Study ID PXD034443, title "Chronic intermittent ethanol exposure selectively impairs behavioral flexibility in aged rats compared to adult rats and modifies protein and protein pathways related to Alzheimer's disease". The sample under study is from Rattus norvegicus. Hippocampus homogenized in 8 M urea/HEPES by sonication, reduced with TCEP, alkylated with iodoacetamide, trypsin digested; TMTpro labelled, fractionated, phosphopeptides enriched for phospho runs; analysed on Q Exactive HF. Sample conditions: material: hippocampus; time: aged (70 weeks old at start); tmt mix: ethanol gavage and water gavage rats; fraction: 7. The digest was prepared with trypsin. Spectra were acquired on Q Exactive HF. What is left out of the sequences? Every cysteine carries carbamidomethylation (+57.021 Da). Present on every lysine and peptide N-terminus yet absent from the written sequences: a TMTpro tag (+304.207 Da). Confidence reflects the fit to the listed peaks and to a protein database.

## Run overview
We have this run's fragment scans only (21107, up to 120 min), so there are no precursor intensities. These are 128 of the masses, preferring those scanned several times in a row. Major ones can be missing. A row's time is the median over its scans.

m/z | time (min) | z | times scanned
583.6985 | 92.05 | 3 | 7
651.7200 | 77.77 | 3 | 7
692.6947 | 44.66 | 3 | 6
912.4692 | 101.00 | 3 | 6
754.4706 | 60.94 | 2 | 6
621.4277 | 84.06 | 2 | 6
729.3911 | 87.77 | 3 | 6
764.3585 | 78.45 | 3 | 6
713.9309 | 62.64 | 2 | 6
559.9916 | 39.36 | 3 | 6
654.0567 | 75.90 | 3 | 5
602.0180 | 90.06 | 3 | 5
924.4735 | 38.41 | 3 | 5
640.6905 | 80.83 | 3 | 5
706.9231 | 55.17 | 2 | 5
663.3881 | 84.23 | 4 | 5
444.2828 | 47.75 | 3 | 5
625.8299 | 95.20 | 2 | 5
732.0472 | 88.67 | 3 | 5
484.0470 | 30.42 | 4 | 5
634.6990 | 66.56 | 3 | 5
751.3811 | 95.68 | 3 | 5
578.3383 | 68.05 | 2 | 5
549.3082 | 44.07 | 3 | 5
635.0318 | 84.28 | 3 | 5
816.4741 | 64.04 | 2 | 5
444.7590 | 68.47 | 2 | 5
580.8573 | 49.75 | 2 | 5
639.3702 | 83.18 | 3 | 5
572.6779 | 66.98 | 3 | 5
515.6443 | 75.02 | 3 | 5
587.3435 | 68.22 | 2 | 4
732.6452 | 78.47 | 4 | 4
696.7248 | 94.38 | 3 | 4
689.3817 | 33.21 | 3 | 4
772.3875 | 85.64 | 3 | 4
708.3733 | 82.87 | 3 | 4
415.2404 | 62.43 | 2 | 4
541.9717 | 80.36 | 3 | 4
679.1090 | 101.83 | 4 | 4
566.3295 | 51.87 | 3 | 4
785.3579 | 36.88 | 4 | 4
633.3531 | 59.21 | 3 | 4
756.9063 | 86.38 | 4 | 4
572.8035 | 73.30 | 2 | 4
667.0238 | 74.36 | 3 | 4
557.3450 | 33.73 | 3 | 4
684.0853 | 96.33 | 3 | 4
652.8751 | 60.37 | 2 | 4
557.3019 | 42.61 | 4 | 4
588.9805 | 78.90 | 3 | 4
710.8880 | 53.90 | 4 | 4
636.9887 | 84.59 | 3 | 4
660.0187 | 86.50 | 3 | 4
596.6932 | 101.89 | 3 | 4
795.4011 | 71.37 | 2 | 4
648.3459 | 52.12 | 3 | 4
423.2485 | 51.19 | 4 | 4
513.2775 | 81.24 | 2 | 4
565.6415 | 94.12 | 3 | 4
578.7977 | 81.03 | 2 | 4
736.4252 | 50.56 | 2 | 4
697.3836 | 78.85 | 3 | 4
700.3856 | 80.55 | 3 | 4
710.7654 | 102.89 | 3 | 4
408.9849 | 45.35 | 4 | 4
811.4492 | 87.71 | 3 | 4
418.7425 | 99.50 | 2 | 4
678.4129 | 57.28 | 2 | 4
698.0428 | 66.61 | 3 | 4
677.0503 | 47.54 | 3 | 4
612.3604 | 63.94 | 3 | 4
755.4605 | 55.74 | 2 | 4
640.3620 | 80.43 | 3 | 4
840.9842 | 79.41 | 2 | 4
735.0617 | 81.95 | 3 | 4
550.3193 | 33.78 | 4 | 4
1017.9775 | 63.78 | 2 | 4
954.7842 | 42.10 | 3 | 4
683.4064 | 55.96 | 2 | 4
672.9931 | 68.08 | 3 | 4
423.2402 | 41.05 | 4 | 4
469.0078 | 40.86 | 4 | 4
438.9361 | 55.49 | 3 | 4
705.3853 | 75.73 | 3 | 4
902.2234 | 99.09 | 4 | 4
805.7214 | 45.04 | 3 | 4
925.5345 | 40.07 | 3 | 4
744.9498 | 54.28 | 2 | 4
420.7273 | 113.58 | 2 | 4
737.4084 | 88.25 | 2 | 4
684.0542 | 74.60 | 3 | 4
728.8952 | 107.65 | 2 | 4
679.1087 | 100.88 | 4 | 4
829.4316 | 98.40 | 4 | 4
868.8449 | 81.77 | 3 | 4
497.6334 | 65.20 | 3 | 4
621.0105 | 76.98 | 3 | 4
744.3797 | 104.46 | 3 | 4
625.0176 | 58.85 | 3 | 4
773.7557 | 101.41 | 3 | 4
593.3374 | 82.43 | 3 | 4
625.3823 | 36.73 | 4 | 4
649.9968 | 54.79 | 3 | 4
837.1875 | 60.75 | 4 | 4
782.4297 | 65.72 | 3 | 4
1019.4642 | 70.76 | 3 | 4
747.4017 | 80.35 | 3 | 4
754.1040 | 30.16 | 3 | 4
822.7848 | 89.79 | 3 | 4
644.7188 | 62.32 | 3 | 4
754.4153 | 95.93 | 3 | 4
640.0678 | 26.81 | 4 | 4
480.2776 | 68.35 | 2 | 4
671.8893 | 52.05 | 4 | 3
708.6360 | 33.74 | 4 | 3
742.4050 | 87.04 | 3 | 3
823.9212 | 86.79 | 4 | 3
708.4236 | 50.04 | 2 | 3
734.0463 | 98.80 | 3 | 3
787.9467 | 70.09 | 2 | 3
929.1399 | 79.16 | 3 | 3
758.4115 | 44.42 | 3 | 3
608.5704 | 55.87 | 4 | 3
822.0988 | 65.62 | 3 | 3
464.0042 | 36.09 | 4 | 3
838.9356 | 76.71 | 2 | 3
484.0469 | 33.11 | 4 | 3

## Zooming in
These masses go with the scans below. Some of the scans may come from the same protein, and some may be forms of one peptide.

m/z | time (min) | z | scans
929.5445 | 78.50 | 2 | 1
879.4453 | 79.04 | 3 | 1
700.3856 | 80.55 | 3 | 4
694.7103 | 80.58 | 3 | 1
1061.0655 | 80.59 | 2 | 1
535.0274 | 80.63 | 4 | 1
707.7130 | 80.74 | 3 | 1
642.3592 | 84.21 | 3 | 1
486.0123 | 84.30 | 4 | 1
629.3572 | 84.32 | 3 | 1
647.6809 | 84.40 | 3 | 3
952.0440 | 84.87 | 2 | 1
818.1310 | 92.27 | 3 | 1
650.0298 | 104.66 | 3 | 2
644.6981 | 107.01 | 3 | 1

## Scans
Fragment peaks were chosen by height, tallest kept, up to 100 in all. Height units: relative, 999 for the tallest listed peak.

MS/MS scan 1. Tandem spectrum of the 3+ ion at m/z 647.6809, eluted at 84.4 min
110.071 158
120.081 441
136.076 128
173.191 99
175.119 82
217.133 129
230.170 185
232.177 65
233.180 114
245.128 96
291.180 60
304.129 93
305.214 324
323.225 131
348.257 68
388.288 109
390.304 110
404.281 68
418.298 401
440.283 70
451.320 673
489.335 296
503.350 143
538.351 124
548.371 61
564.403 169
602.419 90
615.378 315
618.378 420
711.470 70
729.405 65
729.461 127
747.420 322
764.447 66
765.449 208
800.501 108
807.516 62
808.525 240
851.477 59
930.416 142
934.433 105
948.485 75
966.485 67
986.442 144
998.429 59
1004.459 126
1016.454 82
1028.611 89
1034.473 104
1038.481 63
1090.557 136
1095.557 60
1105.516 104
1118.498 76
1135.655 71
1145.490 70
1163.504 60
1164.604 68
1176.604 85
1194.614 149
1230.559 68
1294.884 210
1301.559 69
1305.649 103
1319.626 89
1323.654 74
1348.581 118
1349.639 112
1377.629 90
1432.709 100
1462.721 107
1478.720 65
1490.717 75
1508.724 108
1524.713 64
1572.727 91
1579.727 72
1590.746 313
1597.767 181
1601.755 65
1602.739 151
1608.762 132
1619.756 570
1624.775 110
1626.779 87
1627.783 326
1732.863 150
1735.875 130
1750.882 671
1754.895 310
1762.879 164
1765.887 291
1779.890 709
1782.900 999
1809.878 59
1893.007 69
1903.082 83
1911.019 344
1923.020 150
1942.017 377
Proposed peptide: no peptide assigned

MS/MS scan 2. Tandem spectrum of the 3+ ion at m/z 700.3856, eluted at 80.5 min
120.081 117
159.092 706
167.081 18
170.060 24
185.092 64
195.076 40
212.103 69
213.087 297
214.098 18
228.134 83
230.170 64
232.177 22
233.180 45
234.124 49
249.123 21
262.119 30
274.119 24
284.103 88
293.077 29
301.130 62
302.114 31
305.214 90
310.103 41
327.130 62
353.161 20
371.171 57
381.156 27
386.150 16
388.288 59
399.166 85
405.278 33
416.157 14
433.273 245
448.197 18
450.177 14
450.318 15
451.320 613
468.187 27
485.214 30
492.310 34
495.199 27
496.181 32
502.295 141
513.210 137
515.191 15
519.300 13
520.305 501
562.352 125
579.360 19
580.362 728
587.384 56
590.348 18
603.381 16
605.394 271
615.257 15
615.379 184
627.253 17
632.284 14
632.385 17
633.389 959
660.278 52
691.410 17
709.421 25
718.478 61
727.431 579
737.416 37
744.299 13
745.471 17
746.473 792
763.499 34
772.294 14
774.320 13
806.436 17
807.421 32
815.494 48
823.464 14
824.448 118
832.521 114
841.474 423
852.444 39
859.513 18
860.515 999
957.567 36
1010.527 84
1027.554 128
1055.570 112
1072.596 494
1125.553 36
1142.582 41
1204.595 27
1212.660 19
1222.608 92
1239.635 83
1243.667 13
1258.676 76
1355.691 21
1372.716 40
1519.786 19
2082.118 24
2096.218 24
Proposed peptide: QSIINPDWNFEK
Chance of being right: 99%
Protein: Vesicle-fusing ATPase (Nsf, Q9QUL6)
Marked peaks: [(451.320, "y1"), (580.362, "y2"), (727.431, "y3"), (841.474, "y4"), (1027.554, "y5"), (1142.582, "y6"), (1239.635, "y7"), (433.273, "b1"), (520.305, "b2"), (633.389, "b3"), (746.473, "b4"), (860.515, "b5"), (957.567, "b6"), (1072.596, "b7"), (1258.676, "b8"), (1372.716, "b9"), (1519.786, "b10"), (562.352, "y2-H2O"), (709.421, "y3-H2O"), (823.464, "y4-H2O"), (824.448, "y4-NH3"), (1010.527, "y5-NH3"), (1125.553, "y6-NH3"), (1222.608, "y7-NH3"), (502.295, "b2-H2O"), (615.379, "b3-H2O"), (1055.570, "b7-NH3"), (1355.691, "b9-NH3"), (405.278, "a1"), (492.310, "a2"), (605.394, "a3"), (718.478, "a4"), (832.521, "a5"), (185.092, "int PD-CO"), (212.103, "int NP"), (213.087, "int PD"), (228.134, "int IN"), (234.124, "int NF-CO"), (262.119, "int NF"), (274.119, "int DW-CO"), (301.130, "int WN"), (302.114, "int DW"), (327.130, "int NPD"), (399.166, "int PDW"), (416.157, "int DWN"), (448.197, "int WNF"), (513.210, "int NPDW"), (660.278, "int PDWNF"), (120.081, "F immonium"), (159.092, "W immonium"), (305.214, "tag ion")]

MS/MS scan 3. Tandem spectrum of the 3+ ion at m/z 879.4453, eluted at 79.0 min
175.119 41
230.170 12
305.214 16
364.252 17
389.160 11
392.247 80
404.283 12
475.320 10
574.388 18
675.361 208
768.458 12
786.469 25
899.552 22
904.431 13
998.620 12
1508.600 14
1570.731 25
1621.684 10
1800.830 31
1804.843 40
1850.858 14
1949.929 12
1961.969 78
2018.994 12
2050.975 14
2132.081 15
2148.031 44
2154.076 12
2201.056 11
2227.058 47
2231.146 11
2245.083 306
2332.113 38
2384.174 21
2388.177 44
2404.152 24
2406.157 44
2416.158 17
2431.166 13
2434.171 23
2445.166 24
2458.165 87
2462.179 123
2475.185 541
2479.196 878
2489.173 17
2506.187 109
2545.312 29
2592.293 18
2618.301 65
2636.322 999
Proposed peptide: SPPTVLVICGPGNNGGDGLVCAR, carrying a sodium ion in place of a proton (+21.982 Da) at an undetermined site
Chance of being right: 90%
Protein: NAD(P)H-hydrate epimerase (Naxe, B0BNM1)
Marked peaks: [(175.119, "y1"), (675.361, "y6"), (1850.858, "y18"), (1949.929, "y19"), (2050.975, "y20"), (2148.031, "y21"), (2245.083, "y22"), (392.247, "b1"), (786.469, "b5"), (899.552, "b6"), (998.620, "b7"), (1961.969, "b17"), (2018.994, "b18"), (2132.081, "b19"), (2231.146, "b20"), (389.160, "y3-NH3"), (1508.600, "y15-NH3"), (1621.684, "y16-NH3"), (2227.058, "y22-H2O"), (768.458, "b5-H2O"), (2445.166, "b22-NH3"), (364.252, "a1"), (2636.322, "p"), (305.214, "tag ion")]

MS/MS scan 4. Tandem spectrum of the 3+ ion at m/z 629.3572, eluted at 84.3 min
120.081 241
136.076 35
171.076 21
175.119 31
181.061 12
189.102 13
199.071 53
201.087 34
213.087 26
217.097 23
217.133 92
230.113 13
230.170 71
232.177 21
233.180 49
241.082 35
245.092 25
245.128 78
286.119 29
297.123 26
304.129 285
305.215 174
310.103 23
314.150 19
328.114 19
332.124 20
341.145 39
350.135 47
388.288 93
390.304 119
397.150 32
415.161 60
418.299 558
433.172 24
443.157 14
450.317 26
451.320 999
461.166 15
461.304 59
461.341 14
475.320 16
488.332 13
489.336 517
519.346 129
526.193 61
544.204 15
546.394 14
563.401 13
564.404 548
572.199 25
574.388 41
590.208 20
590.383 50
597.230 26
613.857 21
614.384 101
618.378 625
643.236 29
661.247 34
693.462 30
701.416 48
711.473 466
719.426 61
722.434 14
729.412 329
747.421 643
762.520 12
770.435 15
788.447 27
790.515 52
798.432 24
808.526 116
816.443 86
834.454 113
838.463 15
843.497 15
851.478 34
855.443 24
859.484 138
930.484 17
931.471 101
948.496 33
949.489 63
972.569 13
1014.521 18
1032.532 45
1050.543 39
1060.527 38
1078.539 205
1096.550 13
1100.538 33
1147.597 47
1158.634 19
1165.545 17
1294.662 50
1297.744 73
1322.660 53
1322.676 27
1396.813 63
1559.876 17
Proposed peptide: IAEESN[Ammonia-loss]FPFIK
Chance of being right: 35%
Protein: Vesicle-fusing ATPase (Nsf, Q9QUL6), if the peptide is right
Marked peaks: [(451.320, "y1"), (564.404, "y2"), (711.473, "y3"), (808.526, "y4"), (418.299, "b1"), (489.336, "b2"), (618.378, "b3"), (747.421, "b4"), (834.454, "b5"), (931.471, "b6"), (1078.539, "b7"), (1322.660, "b9"), (546.394, "y2-H2O"), (693.462, "y3-H2O"), (790.515, "y4-H2O"), (729.412, "b4-H2O"), (816.443, "b5-H2O"), (1060.527, "b7-H2O"), (390.304, "a1"), (461.341, "a2"), (590.383, "a3"), (719.426, "a4"), (1050.543, "a7"), (1294.662, "a9"), (201.087, "int AE"), (217.097, "int N[Ammonia-loss]F-CO"), (217.133, "int FP-CO"), (245.092, "int N[Ammonia-loss]F"), (245.128, "int FP"), (332.124, "int SN[Ammonia-loss]F"), (461.166, "int ESN[Ammonia-loss]F"), (120.081, "F immonium"), (305.215, "tag ion")]

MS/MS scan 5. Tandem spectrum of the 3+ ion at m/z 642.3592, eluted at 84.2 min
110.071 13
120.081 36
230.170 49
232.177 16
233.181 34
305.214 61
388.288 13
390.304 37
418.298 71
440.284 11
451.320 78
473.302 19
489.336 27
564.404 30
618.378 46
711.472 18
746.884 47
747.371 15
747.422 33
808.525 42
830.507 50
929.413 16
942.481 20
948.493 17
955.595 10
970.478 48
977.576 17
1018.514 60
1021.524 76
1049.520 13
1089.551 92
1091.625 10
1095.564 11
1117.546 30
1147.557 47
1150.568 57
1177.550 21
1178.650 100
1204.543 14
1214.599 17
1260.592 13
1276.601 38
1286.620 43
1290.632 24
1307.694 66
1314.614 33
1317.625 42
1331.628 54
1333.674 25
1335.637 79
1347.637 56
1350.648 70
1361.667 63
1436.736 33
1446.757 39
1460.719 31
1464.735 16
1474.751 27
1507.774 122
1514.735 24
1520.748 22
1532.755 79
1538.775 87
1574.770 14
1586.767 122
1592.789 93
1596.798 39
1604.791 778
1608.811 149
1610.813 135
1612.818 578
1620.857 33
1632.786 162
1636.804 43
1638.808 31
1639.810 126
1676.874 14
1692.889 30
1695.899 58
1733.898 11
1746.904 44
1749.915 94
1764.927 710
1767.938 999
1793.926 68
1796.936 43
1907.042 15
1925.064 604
Proposed peptide: unidentified

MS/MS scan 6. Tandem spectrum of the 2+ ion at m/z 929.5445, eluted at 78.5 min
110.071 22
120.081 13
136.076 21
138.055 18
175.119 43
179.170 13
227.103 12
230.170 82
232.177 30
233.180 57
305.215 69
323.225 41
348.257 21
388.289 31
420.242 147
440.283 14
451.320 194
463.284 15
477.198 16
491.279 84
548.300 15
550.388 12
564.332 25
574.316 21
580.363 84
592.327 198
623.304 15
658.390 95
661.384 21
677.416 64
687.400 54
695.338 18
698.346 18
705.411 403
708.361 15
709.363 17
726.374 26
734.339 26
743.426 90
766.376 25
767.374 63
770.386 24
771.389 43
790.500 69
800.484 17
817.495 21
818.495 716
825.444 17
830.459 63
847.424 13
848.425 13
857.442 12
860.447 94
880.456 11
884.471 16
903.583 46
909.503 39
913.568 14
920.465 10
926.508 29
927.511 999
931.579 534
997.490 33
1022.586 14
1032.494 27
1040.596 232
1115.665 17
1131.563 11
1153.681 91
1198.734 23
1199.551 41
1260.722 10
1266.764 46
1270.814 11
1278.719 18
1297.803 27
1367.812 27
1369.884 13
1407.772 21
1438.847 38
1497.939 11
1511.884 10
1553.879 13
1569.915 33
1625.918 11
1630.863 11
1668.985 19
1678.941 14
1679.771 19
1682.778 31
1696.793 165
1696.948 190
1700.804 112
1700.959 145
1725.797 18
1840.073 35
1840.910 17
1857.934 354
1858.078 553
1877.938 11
Proposed peptide: DATLLLPSYEK
Chance of being right: 99%
Protein: E3 ubiquitin-protein ligase (Dtx3, A0A0G2JYQ5)
Marked peaks: [(451.320, "y1"), (580.363, "y2"), (743.426, "y3"), (830.459, "y4"), (927.511, "y5"), (1040.596, "y6"), (1153.681, "y7"), (1266.764, "y8"), (1367.812, "y9"), (1438.847, "y10"), (420.242, "b1"), (491.279, "b2"), (592.327, "b3"), (705.411, "b4"), (818.495, "b5"), (931.579, "b6"), (1115.665, "b8"), (1278.719, "b9"), (1407.772, "b10"), (909.503, "y5-H2O"), (1022.586, "y6-H2O"), (574.316, "b3-H2O"), (687.400, "b4-H2O"), (800.484, "b5-H2O"), (913.568, "b6-H2O"), (1260.722, "b9-H2O"), (463.284, "a2"), (564.332, "a3"), (677.416, "a4"), (790.500, "a5"), (903.583, "a6"), (1858.078, "p"), (477.198, "int PSYE"), (136.076, "Y immonium"), (305.215, "tag ion")]

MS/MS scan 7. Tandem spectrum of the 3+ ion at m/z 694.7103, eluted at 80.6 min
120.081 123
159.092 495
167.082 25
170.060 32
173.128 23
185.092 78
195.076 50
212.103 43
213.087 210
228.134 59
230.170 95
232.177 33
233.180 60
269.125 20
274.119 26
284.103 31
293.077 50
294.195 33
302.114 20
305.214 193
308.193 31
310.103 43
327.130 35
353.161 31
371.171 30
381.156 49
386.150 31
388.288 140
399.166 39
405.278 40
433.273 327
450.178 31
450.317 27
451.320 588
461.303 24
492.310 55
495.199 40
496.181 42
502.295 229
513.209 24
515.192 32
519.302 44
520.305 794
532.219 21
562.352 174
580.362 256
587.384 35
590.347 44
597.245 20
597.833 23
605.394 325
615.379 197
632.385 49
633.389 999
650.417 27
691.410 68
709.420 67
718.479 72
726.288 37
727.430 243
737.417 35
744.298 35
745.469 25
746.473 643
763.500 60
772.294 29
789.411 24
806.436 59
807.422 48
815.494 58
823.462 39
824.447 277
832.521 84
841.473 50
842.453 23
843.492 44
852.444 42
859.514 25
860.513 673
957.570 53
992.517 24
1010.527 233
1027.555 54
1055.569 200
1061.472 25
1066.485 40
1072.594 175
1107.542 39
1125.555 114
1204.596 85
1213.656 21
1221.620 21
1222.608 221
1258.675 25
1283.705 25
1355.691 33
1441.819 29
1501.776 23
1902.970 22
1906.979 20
Compared with scan 2, this peptide measures about 17.03 Da lighter. Recurring here: that scan's b4, b5, b6, b7, b8, y1, y2 and y3. Moved by the same mass: that scan's b9 to 1355.691, y4 to 824.447, y5 to 1010.527, y6 to 1125.555, y7 to 1222.608.
Proposed peptide: QSIINPDWN[Ammonia-loss]FEK
Chance of being right: 75%
Protein: Vesicle-fusing ATPase (Nsf, Q9QUL6), if the peptide is right
Marked peaks: [(451.320, "y1"), (580.362, "y2"), (727.430, "y3"), (824.447, "y4"), (1010.527, "y5"), (1125.555, "y6"), (1222.608, "y7"), (433.273, "b1"), (520.305, "b2"), (633.389, "b3"), (746.473, "b4"), (860.513, "b5"), (957.570, "b6"), (1072.594, "b7"), (1258.675, "b8"), (1355.691, "b9"), (562.352, "y2-H2O"), (709.420, "y3-H2O"), (806.436, "y4-H2O"), (807.422, "y4-NH3"), (992.517, "y5-H2O"), (1107.542, "y6-H2O"), (1204.596, "y7-H2O"), (502.295, "b2-H2O"), (615.379, "b3-H2O"), (843.492, "b5-NH3"), (1055.569, "b7-NH3"), (405.278, "a1"), (492.310, "a2"), (605.394, "a3"), (718.479, "a4"), (832.521, "a5"), (185.092, "int PD-CO"), (212.103, "int NP"), (213.087, "int PD"), (228.134, "int IN"), (274.119, "int DW-CO"), (284.103, "int WN[Ammonia-loss]"), (302.114, "int DW"), (327.130, "int NPD"), (399.166, "int PDW"), (496.181, "int PDWN[Ammonia-loss]"), (513.209, "int NPDW"), (772.294, "int PDWN[Ammonia-loss]FE"), (120.081, "F immonium"), (159.092, "W immonium"), (305.214, "tag ion")]

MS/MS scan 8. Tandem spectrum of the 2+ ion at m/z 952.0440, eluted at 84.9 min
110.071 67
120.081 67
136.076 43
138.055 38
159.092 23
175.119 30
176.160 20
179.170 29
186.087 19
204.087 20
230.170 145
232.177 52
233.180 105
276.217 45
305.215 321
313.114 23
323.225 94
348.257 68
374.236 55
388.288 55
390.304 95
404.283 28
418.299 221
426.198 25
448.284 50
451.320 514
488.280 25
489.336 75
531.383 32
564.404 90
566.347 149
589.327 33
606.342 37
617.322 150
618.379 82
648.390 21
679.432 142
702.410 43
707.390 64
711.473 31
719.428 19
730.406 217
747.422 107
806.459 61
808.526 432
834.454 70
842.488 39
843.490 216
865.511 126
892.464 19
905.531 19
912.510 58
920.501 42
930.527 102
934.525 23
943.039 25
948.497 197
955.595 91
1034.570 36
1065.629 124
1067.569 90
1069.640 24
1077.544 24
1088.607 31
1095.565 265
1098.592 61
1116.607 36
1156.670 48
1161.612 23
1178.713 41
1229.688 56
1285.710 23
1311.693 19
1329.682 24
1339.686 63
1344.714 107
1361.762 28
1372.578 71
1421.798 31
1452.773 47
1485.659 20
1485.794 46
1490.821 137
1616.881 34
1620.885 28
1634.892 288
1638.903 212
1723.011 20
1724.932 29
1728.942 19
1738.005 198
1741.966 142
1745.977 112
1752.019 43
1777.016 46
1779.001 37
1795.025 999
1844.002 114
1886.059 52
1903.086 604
Proposed peptide: IAEESNFPFIK
Chance of being right: 99%
Protein: Vesicle-fusing ATPase (Nsf, Q9QUL6)
Marked peaks: [(451.320, "y1"), (564.404, "y2"), (711.473, "y3"), (808.526, "y4"), (955.595, "y5"), (1069.640, "y6"), (1156.670, "y7"), (1285.710, "y8"), (1485.794, "y10"), (418.299, "b1"), (489.336, "b2"), (618.379, "b3"), (747.422, "b4"), (834.454, "b5"), (948.497, "b6"), (1095.565, "b7"), (1339.686, "b9"), (1452.773, "b10"), (390.304, "a1"), (719.428, "a4"), (806.459, "a5"), (920.501, "a6"), (1067.569, "a7"), (1311.693, "a9"), (943.039, "p-H2O²⁺"), (1903.086, "p"), (120.081, "F immonium"), (305.215, "tag ion")]

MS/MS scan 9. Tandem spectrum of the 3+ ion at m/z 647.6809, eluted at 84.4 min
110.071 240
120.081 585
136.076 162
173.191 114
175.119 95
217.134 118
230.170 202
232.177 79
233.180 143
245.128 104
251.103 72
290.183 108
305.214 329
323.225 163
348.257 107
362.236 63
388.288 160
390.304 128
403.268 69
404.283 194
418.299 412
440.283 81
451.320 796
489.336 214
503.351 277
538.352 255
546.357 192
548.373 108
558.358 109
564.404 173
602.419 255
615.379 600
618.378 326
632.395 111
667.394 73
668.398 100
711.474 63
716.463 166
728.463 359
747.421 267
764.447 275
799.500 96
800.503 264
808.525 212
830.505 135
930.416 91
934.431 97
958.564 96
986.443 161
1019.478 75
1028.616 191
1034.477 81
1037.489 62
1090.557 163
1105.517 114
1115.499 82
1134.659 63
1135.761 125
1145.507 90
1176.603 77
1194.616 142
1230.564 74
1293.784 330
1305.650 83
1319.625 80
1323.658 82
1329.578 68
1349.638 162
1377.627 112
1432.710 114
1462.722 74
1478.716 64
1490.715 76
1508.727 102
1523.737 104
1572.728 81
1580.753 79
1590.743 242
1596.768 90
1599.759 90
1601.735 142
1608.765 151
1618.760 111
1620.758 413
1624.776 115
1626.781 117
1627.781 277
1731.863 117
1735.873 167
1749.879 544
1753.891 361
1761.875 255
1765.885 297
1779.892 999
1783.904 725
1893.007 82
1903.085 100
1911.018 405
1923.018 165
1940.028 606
Proposed peptide: unknown

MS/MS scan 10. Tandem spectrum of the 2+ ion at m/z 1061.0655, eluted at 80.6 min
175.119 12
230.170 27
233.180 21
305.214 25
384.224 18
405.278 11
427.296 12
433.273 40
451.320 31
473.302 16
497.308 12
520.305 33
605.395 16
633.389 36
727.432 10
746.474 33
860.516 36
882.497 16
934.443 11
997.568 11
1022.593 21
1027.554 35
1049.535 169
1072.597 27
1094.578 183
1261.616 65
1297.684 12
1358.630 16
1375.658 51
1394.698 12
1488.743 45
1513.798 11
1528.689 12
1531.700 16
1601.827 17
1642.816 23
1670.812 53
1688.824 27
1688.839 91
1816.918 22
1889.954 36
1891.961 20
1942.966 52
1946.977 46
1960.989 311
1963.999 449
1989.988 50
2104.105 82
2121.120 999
Against scan 2, the neutral mass is about 21.98 Da heavier. Shared peaks include scan 2's b1, b2, b3, b4, b5, y1, y3 and y5. Moved by the same mass: that scan's b7 to 1094.578, b9 to 1394.698, y7 to 1261.616.
Proposed peptide: QSIINPDWNFEK plus a sodium ion in place of a proton (+21.982 Da), site not determined
Chance of being right: 90%
Protein: Vesicle-fusing ATPase (Nsf, Q9QUL6)
Marked peaks: [(451.320, "y1"), (727.432, "y3"), (1027.554, "y5"), (1261.616, "y7"), (1375.658, "y8"), (1488.743, "y9"), (1601.827, "y10"), (433.273, "b1"), (520.305, "b2"), (633.389, "b3"), (746.474, "b4"), (860.516, "b5"), (1094.578, "b7"), (1394.698, "b9"), (1670.812, "b11"), (1358.630, "y8-NH3"), (405.278, "a1"), (605.395, "a3"), (1642.816, "a11"), (2121.120, "p"), (305.214, "tag ion")]

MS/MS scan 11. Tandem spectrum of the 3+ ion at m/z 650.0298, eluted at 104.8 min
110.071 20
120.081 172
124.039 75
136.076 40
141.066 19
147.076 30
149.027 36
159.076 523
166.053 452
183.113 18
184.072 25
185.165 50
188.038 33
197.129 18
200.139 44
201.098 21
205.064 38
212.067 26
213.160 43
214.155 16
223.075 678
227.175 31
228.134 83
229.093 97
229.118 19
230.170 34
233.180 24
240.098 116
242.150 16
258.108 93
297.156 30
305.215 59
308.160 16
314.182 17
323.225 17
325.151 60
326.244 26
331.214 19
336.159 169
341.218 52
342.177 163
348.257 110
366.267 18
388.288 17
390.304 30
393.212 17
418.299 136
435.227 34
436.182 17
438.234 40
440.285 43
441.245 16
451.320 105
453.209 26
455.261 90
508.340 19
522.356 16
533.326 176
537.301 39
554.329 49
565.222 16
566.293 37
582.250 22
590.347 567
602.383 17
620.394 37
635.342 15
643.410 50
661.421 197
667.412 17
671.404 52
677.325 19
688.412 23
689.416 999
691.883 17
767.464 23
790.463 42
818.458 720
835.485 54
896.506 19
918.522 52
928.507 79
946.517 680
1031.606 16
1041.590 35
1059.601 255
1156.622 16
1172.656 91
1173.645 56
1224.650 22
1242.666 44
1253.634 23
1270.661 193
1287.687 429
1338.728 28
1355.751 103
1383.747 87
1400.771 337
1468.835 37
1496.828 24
Proposed peptide: IDGVEQLNNILVIGM[Oxidation]
Chance of being right: 99%
Protein: Vesicle-fusing ATPase (Nsf, Q9QUL6)
Marked peaks: [(166.053, "y1"), (223.075, "y2"), (336.159, "y3"), (435.227, "y4"), (418.299, "b1"), (533.326, "b2"), (590.347, "b3"), (689.416, "b4"), (818.458, "b5"), (946.517, "b6"), (1059.601, "b7"), (1173.645, "b8"), (1287.687, "b9"), (1400.771, "b10"), (159.076, "y2-CH4SO"), (205.064, "y2-H2O"), (671.404, "b4-H2O"), (928.507, "b6-H2O"), (1041.590, "b7-H2O"), (1156.622, "b8-NH3"), (1270.661, "b9-NH3"), (1383.747, "b10-NH3"), (1496.828, "b11-NH3"), (390.304, "a1"), (661.421, "a4"), (790.463, "a5"), (918.522, "a6"), (1031.606, "a7"), (185.165, "int LV-CO"), (200.139, "int LN-CO"), (201.098, "int NN-CO"), (213.160, "int LV"), (214.155, "int QL-CO"), (227.175, "int IL"), (228.134, "int LN"), (229.093, "int NN"), (229.118, "int VE"), (240.098, "int EQ-H2O"), (242.150, "int QL"), (258.108, "int EQ"), (326.244, "int ILV"), (341.218, "int NIL"), (342.177, "int LNN"), (440.285, "int NILV"), (455.261, "int LNNI"), (305.215, "tag ion")]

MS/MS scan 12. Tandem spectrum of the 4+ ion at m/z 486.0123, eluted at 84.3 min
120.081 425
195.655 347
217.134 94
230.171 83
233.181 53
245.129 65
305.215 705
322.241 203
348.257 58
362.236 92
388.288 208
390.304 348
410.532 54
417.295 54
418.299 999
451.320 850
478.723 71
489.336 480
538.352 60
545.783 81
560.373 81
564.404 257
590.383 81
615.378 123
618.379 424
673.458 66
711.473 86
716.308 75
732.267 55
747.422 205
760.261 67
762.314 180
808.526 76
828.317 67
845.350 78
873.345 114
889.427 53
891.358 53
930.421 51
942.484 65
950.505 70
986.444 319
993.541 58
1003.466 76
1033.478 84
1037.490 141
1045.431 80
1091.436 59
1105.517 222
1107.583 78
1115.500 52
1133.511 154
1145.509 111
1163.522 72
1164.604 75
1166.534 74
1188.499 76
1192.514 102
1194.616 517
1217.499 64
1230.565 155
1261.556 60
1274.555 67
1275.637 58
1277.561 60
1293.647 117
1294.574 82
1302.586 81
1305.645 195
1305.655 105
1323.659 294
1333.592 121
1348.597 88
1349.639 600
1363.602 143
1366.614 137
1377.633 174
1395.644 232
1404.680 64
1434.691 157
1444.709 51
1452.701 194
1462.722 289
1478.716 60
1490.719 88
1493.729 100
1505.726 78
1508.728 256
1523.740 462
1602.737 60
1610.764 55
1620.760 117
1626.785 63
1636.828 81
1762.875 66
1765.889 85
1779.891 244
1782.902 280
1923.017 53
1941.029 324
Proposed peptide: no peptide assigned

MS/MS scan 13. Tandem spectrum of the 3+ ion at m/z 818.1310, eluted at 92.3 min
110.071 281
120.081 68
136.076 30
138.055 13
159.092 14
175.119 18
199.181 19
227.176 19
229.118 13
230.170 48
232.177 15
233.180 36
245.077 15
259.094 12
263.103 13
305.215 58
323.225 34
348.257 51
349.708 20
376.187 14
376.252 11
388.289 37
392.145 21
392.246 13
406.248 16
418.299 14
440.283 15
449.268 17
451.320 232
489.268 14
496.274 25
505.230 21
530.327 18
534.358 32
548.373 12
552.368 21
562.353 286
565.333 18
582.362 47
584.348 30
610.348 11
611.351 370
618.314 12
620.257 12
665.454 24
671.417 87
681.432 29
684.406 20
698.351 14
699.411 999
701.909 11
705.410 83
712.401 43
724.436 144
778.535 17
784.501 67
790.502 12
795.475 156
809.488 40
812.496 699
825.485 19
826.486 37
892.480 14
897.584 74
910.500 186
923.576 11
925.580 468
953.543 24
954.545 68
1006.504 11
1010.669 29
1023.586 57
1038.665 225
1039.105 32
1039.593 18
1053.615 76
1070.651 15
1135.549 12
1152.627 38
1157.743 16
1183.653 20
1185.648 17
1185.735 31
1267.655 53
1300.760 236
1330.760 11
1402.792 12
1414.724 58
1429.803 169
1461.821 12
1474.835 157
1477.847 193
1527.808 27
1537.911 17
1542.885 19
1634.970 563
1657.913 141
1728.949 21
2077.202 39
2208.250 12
Proposed peptide: SGLHIIIFDEIDAICK
Chance of being right: 99%
Protein: Vesicle-fusing ATPase (Nsf, Q9QUL6)
Marked peaks: [(451.320, "y1"), (611.351, "y2"), (724.436, "y3"), (795.475, "y4"), (910.500, "y5"), (1023.586, "y6"), (1152.627, "y7"), (1267.655, "y8"), (1414.724, "y9"), (1527.808, "y10"), (392.246, "b1"), (449.268, "b2"), (562.353, "b3"), (699.411, "b4"), (812.496, "b5"), (925.580, "b6"), (1038.665, "b7"), (1185.735, "b8"), (1300.760, "b9"), (1429.803, "b10"), (1542.885, "b11"), (1657.913, "b12"), (1728.949, "b13"), (534.358, "a3"), (671.417, "a4"), (784.501, "a5"), (897.584, "a6"), (1010.669, "a7"), (1157.743, "a8"), (199.181, "int II-CO"), (227.176, "int II"), (229.118, "int ID"), (245.077, "int DE"), (263.103, "int FD"), (376.187, "int IFD"), (392.145, "int FDE"), (489.268, "int IIFD"), (505.230, "int IFDE"), (110.071, "H immonium"), (120.081, "F immonium"), (305.215, "tag ion")]

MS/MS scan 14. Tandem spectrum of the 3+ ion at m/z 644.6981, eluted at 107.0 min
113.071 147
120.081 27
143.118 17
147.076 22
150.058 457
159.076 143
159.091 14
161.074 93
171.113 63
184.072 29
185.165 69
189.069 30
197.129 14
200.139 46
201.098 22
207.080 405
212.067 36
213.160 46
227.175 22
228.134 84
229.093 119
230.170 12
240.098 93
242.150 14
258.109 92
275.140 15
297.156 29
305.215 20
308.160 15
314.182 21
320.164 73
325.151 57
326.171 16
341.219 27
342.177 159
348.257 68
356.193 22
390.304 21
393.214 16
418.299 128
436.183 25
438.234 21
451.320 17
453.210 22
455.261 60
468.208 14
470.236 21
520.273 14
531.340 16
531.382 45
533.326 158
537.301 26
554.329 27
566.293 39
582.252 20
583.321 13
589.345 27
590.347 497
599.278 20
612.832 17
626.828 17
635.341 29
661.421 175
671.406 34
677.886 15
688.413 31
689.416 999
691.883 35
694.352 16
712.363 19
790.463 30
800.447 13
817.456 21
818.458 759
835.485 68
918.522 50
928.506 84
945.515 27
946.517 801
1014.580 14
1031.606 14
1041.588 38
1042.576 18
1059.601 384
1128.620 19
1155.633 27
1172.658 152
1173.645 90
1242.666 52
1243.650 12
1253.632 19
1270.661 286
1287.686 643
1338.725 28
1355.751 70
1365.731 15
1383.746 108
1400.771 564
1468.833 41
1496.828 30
Relative to scan 11, this peptide measures about 16.00 Da lighter. Shared peaks include scan 11's b3, b4, b5, b6, b7, b8, b9 and b10. Shifted by that mass: that scan's y1 to 150.058, y2 to 207.080, y3 to 320.164.
Proposed peptide: IDGVEQLNNILVIGM
Chance of being right: 99%
Protein: Vesicle-fusing ATPase (Nsf, Q9QUL6)
Marked peaks: [(150.058, "y1"), (207.080, "y2"), (320.164, "y3"), (418.299, "b1"), (533.326, "b2"), (590.347, "b3"), (689.416, "b4"), (818.458, "b5"), (946.517, "b6"), (1059.601, "b7"), (1173.645, "b8"), (1287.686, "b9"), (1400.771, "b10"), (189.069, "y2-H2O"), (671.406, "b4-H2O"), (800.447, "b5-H2O"), (928.506, "b6-H2O"), (1041.588, "b7-H2O"), (1042.576, "b7-NH3"), (1155.633, "b8-H2O"), (1270.661, "b9-NH3"), (1383.746, "b10-NH3"), (1496.828, "b11-NH3"), (390.304, "a1"), (661.421, "a4"), (790.463, "a5"), (918.522, "a6"), (1031.606, "a7"), (143.118, "int IG-CO"), (171.113, "int IG"), (185.165, "int LV-CO"), (200.139, "int LN-CO"), (201.098, "int NN-CO"), (213.160, "int LV"), (227.175, "int IL"), (228.134, "int LN"), (229.093, "int NN"), (240.098, "int EQ-H2O"), (242.150, "int QL"), (258.109, "int EQ"), (341.219, "int NIL"), (342.177, "int LNN"), (356.193, "int QLN"), (455.261, "int LNNI"), (470.236, "int QLNN"), (305.215, "tag ion")]

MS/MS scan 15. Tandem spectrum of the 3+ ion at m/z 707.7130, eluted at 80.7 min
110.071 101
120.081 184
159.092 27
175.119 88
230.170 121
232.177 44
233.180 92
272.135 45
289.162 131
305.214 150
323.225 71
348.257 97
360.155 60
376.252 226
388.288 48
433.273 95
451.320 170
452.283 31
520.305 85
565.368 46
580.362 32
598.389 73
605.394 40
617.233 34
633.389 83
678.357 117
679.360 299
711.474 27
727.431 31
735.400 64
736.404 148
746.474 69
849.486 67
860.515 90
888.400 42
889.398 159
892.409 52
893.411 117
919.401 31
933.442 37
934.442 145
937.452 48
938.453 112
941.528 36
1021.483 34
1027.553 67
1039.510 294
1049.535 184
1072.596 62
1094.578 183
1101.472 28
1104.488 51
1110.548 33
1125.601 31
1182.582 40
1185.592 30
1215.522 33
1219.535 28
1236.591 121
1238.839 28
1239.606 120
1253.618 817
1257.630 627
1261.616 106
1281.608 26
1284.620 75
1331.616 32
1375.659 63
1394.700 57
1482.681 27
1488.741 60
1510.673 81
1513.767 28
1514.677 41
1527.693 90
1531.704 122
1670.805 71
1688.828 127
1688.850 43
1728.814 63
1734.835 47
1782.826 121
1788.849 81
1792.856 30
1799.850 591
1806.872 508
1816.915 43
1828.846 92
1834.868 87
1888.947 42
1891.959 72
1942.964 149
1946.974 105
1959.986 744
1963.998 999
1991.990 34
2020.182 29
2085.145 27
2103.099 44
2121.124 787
Proposed peptide: QSIINPDWNFEK with a sodium ion in place of a proton (+21.982 Da); the site is not settled
Chance of being right: 40%
Protein: Vesicle-fusing ATPase (Nsf, Q9QUL6), if the peptide is right
Marked peaks: [(451.320, "y1"), (580.362, "y2"), (727.431, "y3"), (1027.553, "y5"), (1261.616, "y7"), (1375.659, "y8"), (1488.741, "y9"), (1688.850, "y11"), (433.273, "b1"), (520.305, "b2"), (633.389, "b3"), (746.474, "b4"), (860.515, "b5"), (1094.578, "b7"), (1394.700, "b9"), (1670.805, "b11"), (605.394, "a3"), (2121.124, "p"), (120.081, "F immonium"), (159.092, "W immonium"), (305.214, "tag ion")]

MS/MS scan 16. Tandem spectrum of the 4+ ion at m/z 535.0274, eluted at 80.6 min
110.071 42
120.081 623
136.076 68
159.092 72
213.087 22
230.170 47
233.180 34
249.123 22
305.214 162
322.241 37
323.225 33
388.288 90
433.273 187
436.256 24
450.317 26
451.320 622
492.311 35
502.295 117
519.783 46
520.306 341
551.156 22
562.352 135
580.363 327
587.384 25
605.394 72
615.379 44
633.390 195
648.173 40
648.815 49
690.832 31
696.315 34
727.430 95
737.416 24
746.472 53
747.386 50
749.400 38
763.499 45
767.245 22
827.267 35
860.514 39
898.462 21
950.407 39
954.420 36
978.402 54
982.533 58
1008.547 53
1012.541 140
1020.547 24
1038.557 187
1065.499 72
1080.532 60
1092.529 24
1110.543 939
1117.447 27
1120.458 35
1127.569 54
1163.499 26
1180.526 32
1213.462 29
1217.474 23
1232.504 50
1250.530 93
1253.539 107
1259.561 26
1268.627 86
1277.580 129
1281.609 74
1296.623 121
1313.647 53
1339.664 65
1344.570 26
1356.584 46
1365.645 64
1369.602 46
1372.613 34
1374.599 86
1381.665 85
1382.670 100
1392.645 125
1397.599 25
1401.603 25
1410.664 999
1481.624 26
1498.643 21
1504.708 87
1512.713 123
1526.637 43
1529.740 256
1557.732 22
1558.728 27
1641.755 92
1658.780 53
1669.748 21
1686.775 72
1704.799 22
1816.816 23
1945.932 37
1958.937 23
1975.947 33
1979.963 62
Against scan 2, this peptide measures about 37.95 Da heavier. The peaks in common include that scan's b1, b2, b3, b4, b5, y1, y2 and y3. Moved by the same mass: scan 2's b7 to 1110.543, b8 to 1296.623, b9 to 1410.664, b10 to 1557.732, y6 to 1180.526.
Proposed peptide: QSIINPDWNFEK with a calcium ion in place of two protons (+37.947 Da) (unlocalised)
Chance of being right: 90%
Protein: Vesicle-fusing ATPase (Nsf, Q9QUL6)
Marked peaks: [(451.320, "y1"), (580.363, "y2"), (727.430, "y3"), (1180.526, "y6"), (1277.580, "y7"), (696.315, "y8²⁺"), (1504.708, "y9"), (433.273, "b1"), (520.306, "b2"), (633.390, "b3"), (746.472, "b4"), (860.514, "b5"), (1110.543, "b7"), (1296.623, "b8"), (1410.664, "b9"), (1557.732, "b10"), (1686.775, "b11"), (562.352, "y2-H2O"), (1163.499, "y6-NH3"), (1259.561, "y7-H2O"), (1374.599, "y8-NH3"), (502.295, "b2-H2O"), (615.379, "b3-H2O"), (1092.529, "b7-H2O"), (1392.645, "b9-H2O"), (1669.748, "b11-NH3"), (492.311, "a2"), (605.394, "a3"), (1268.627, "a8"), (1382.670, "a9"), (1529.740, "a10"), (1658.780, "a11"), (551.156, "int NPD[Cation:Ca]W"), (827.267, "int PD[Cation:Ca]WNFE"), (120.081, "F immonium"), (159.092, "W immonium"), (305.214, "tag ion"), (1558.728, "b10 M+1")]

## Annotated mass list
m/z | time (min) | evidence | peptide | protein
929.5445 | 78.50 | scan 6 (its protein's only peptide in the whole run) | DATLLLPSYEK | Dtx3 (rests on one peptide)
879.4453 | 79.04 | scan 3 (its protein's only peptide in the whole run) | SPPTVLVICGPGNNGGDGLVCAR, carrying a sodium ion in place of a proton (+21.982 Da) at an undetermined site | Naxe (rests on one peptide)
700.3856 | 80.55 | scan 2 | QSIINPDWNFEK | Nsf
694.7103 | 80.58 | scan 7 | QSIINPDWN[Ammonia-loss]FEK (uncertain) | Nsf, if the peptide is right
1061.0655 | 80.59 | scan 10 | QSIINPDWNFEK and a sodium ion in place of a proton (+21.982 Da), position not fixed by the fragments | Nsf
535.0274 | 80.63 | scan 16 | QSIINPDWNFEK with a calcium ion in place of two protons (+37.947 Da); the site is not settled | Nsf
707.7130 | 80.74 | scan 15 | QSIINPDWNFEK, carrying a sodium ion in place of a proton (+21.982 Da) at an undetermined site (only a guess) | Nsf, if the peptide is right
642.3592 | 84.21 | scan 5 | unlabelled | -
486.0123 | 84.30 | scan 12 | unlabelled | -
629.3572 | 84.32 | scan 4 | IAEESN[Ammonia-loss]FPFIK (only a guess) | Nsf, if the peptide is right
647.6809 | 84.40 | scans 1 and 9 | unlabelled | -
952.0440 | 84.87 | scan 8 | IAEESNFPFIK | Nsf
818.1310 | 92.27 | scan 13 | SGLHIIIFDEIDAICK | Nsf
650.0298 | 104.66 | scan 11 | IDGVEQLNNILVIGM[Oxidation] | Nsf
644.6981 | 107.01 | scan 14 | IDGVEQLNNILVIGM | Nsf

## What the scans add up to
- Scans 2, 8, 10, 11, 13, 14 and 16: 4 peptides of Vesicle-fusing ATPase (Nsf, Q9QUL6). These scans cover residues 206-217, 320-335, 358-372 and 556-566 of its 744 residues. Scans 4, 7 and 15 may belong here too.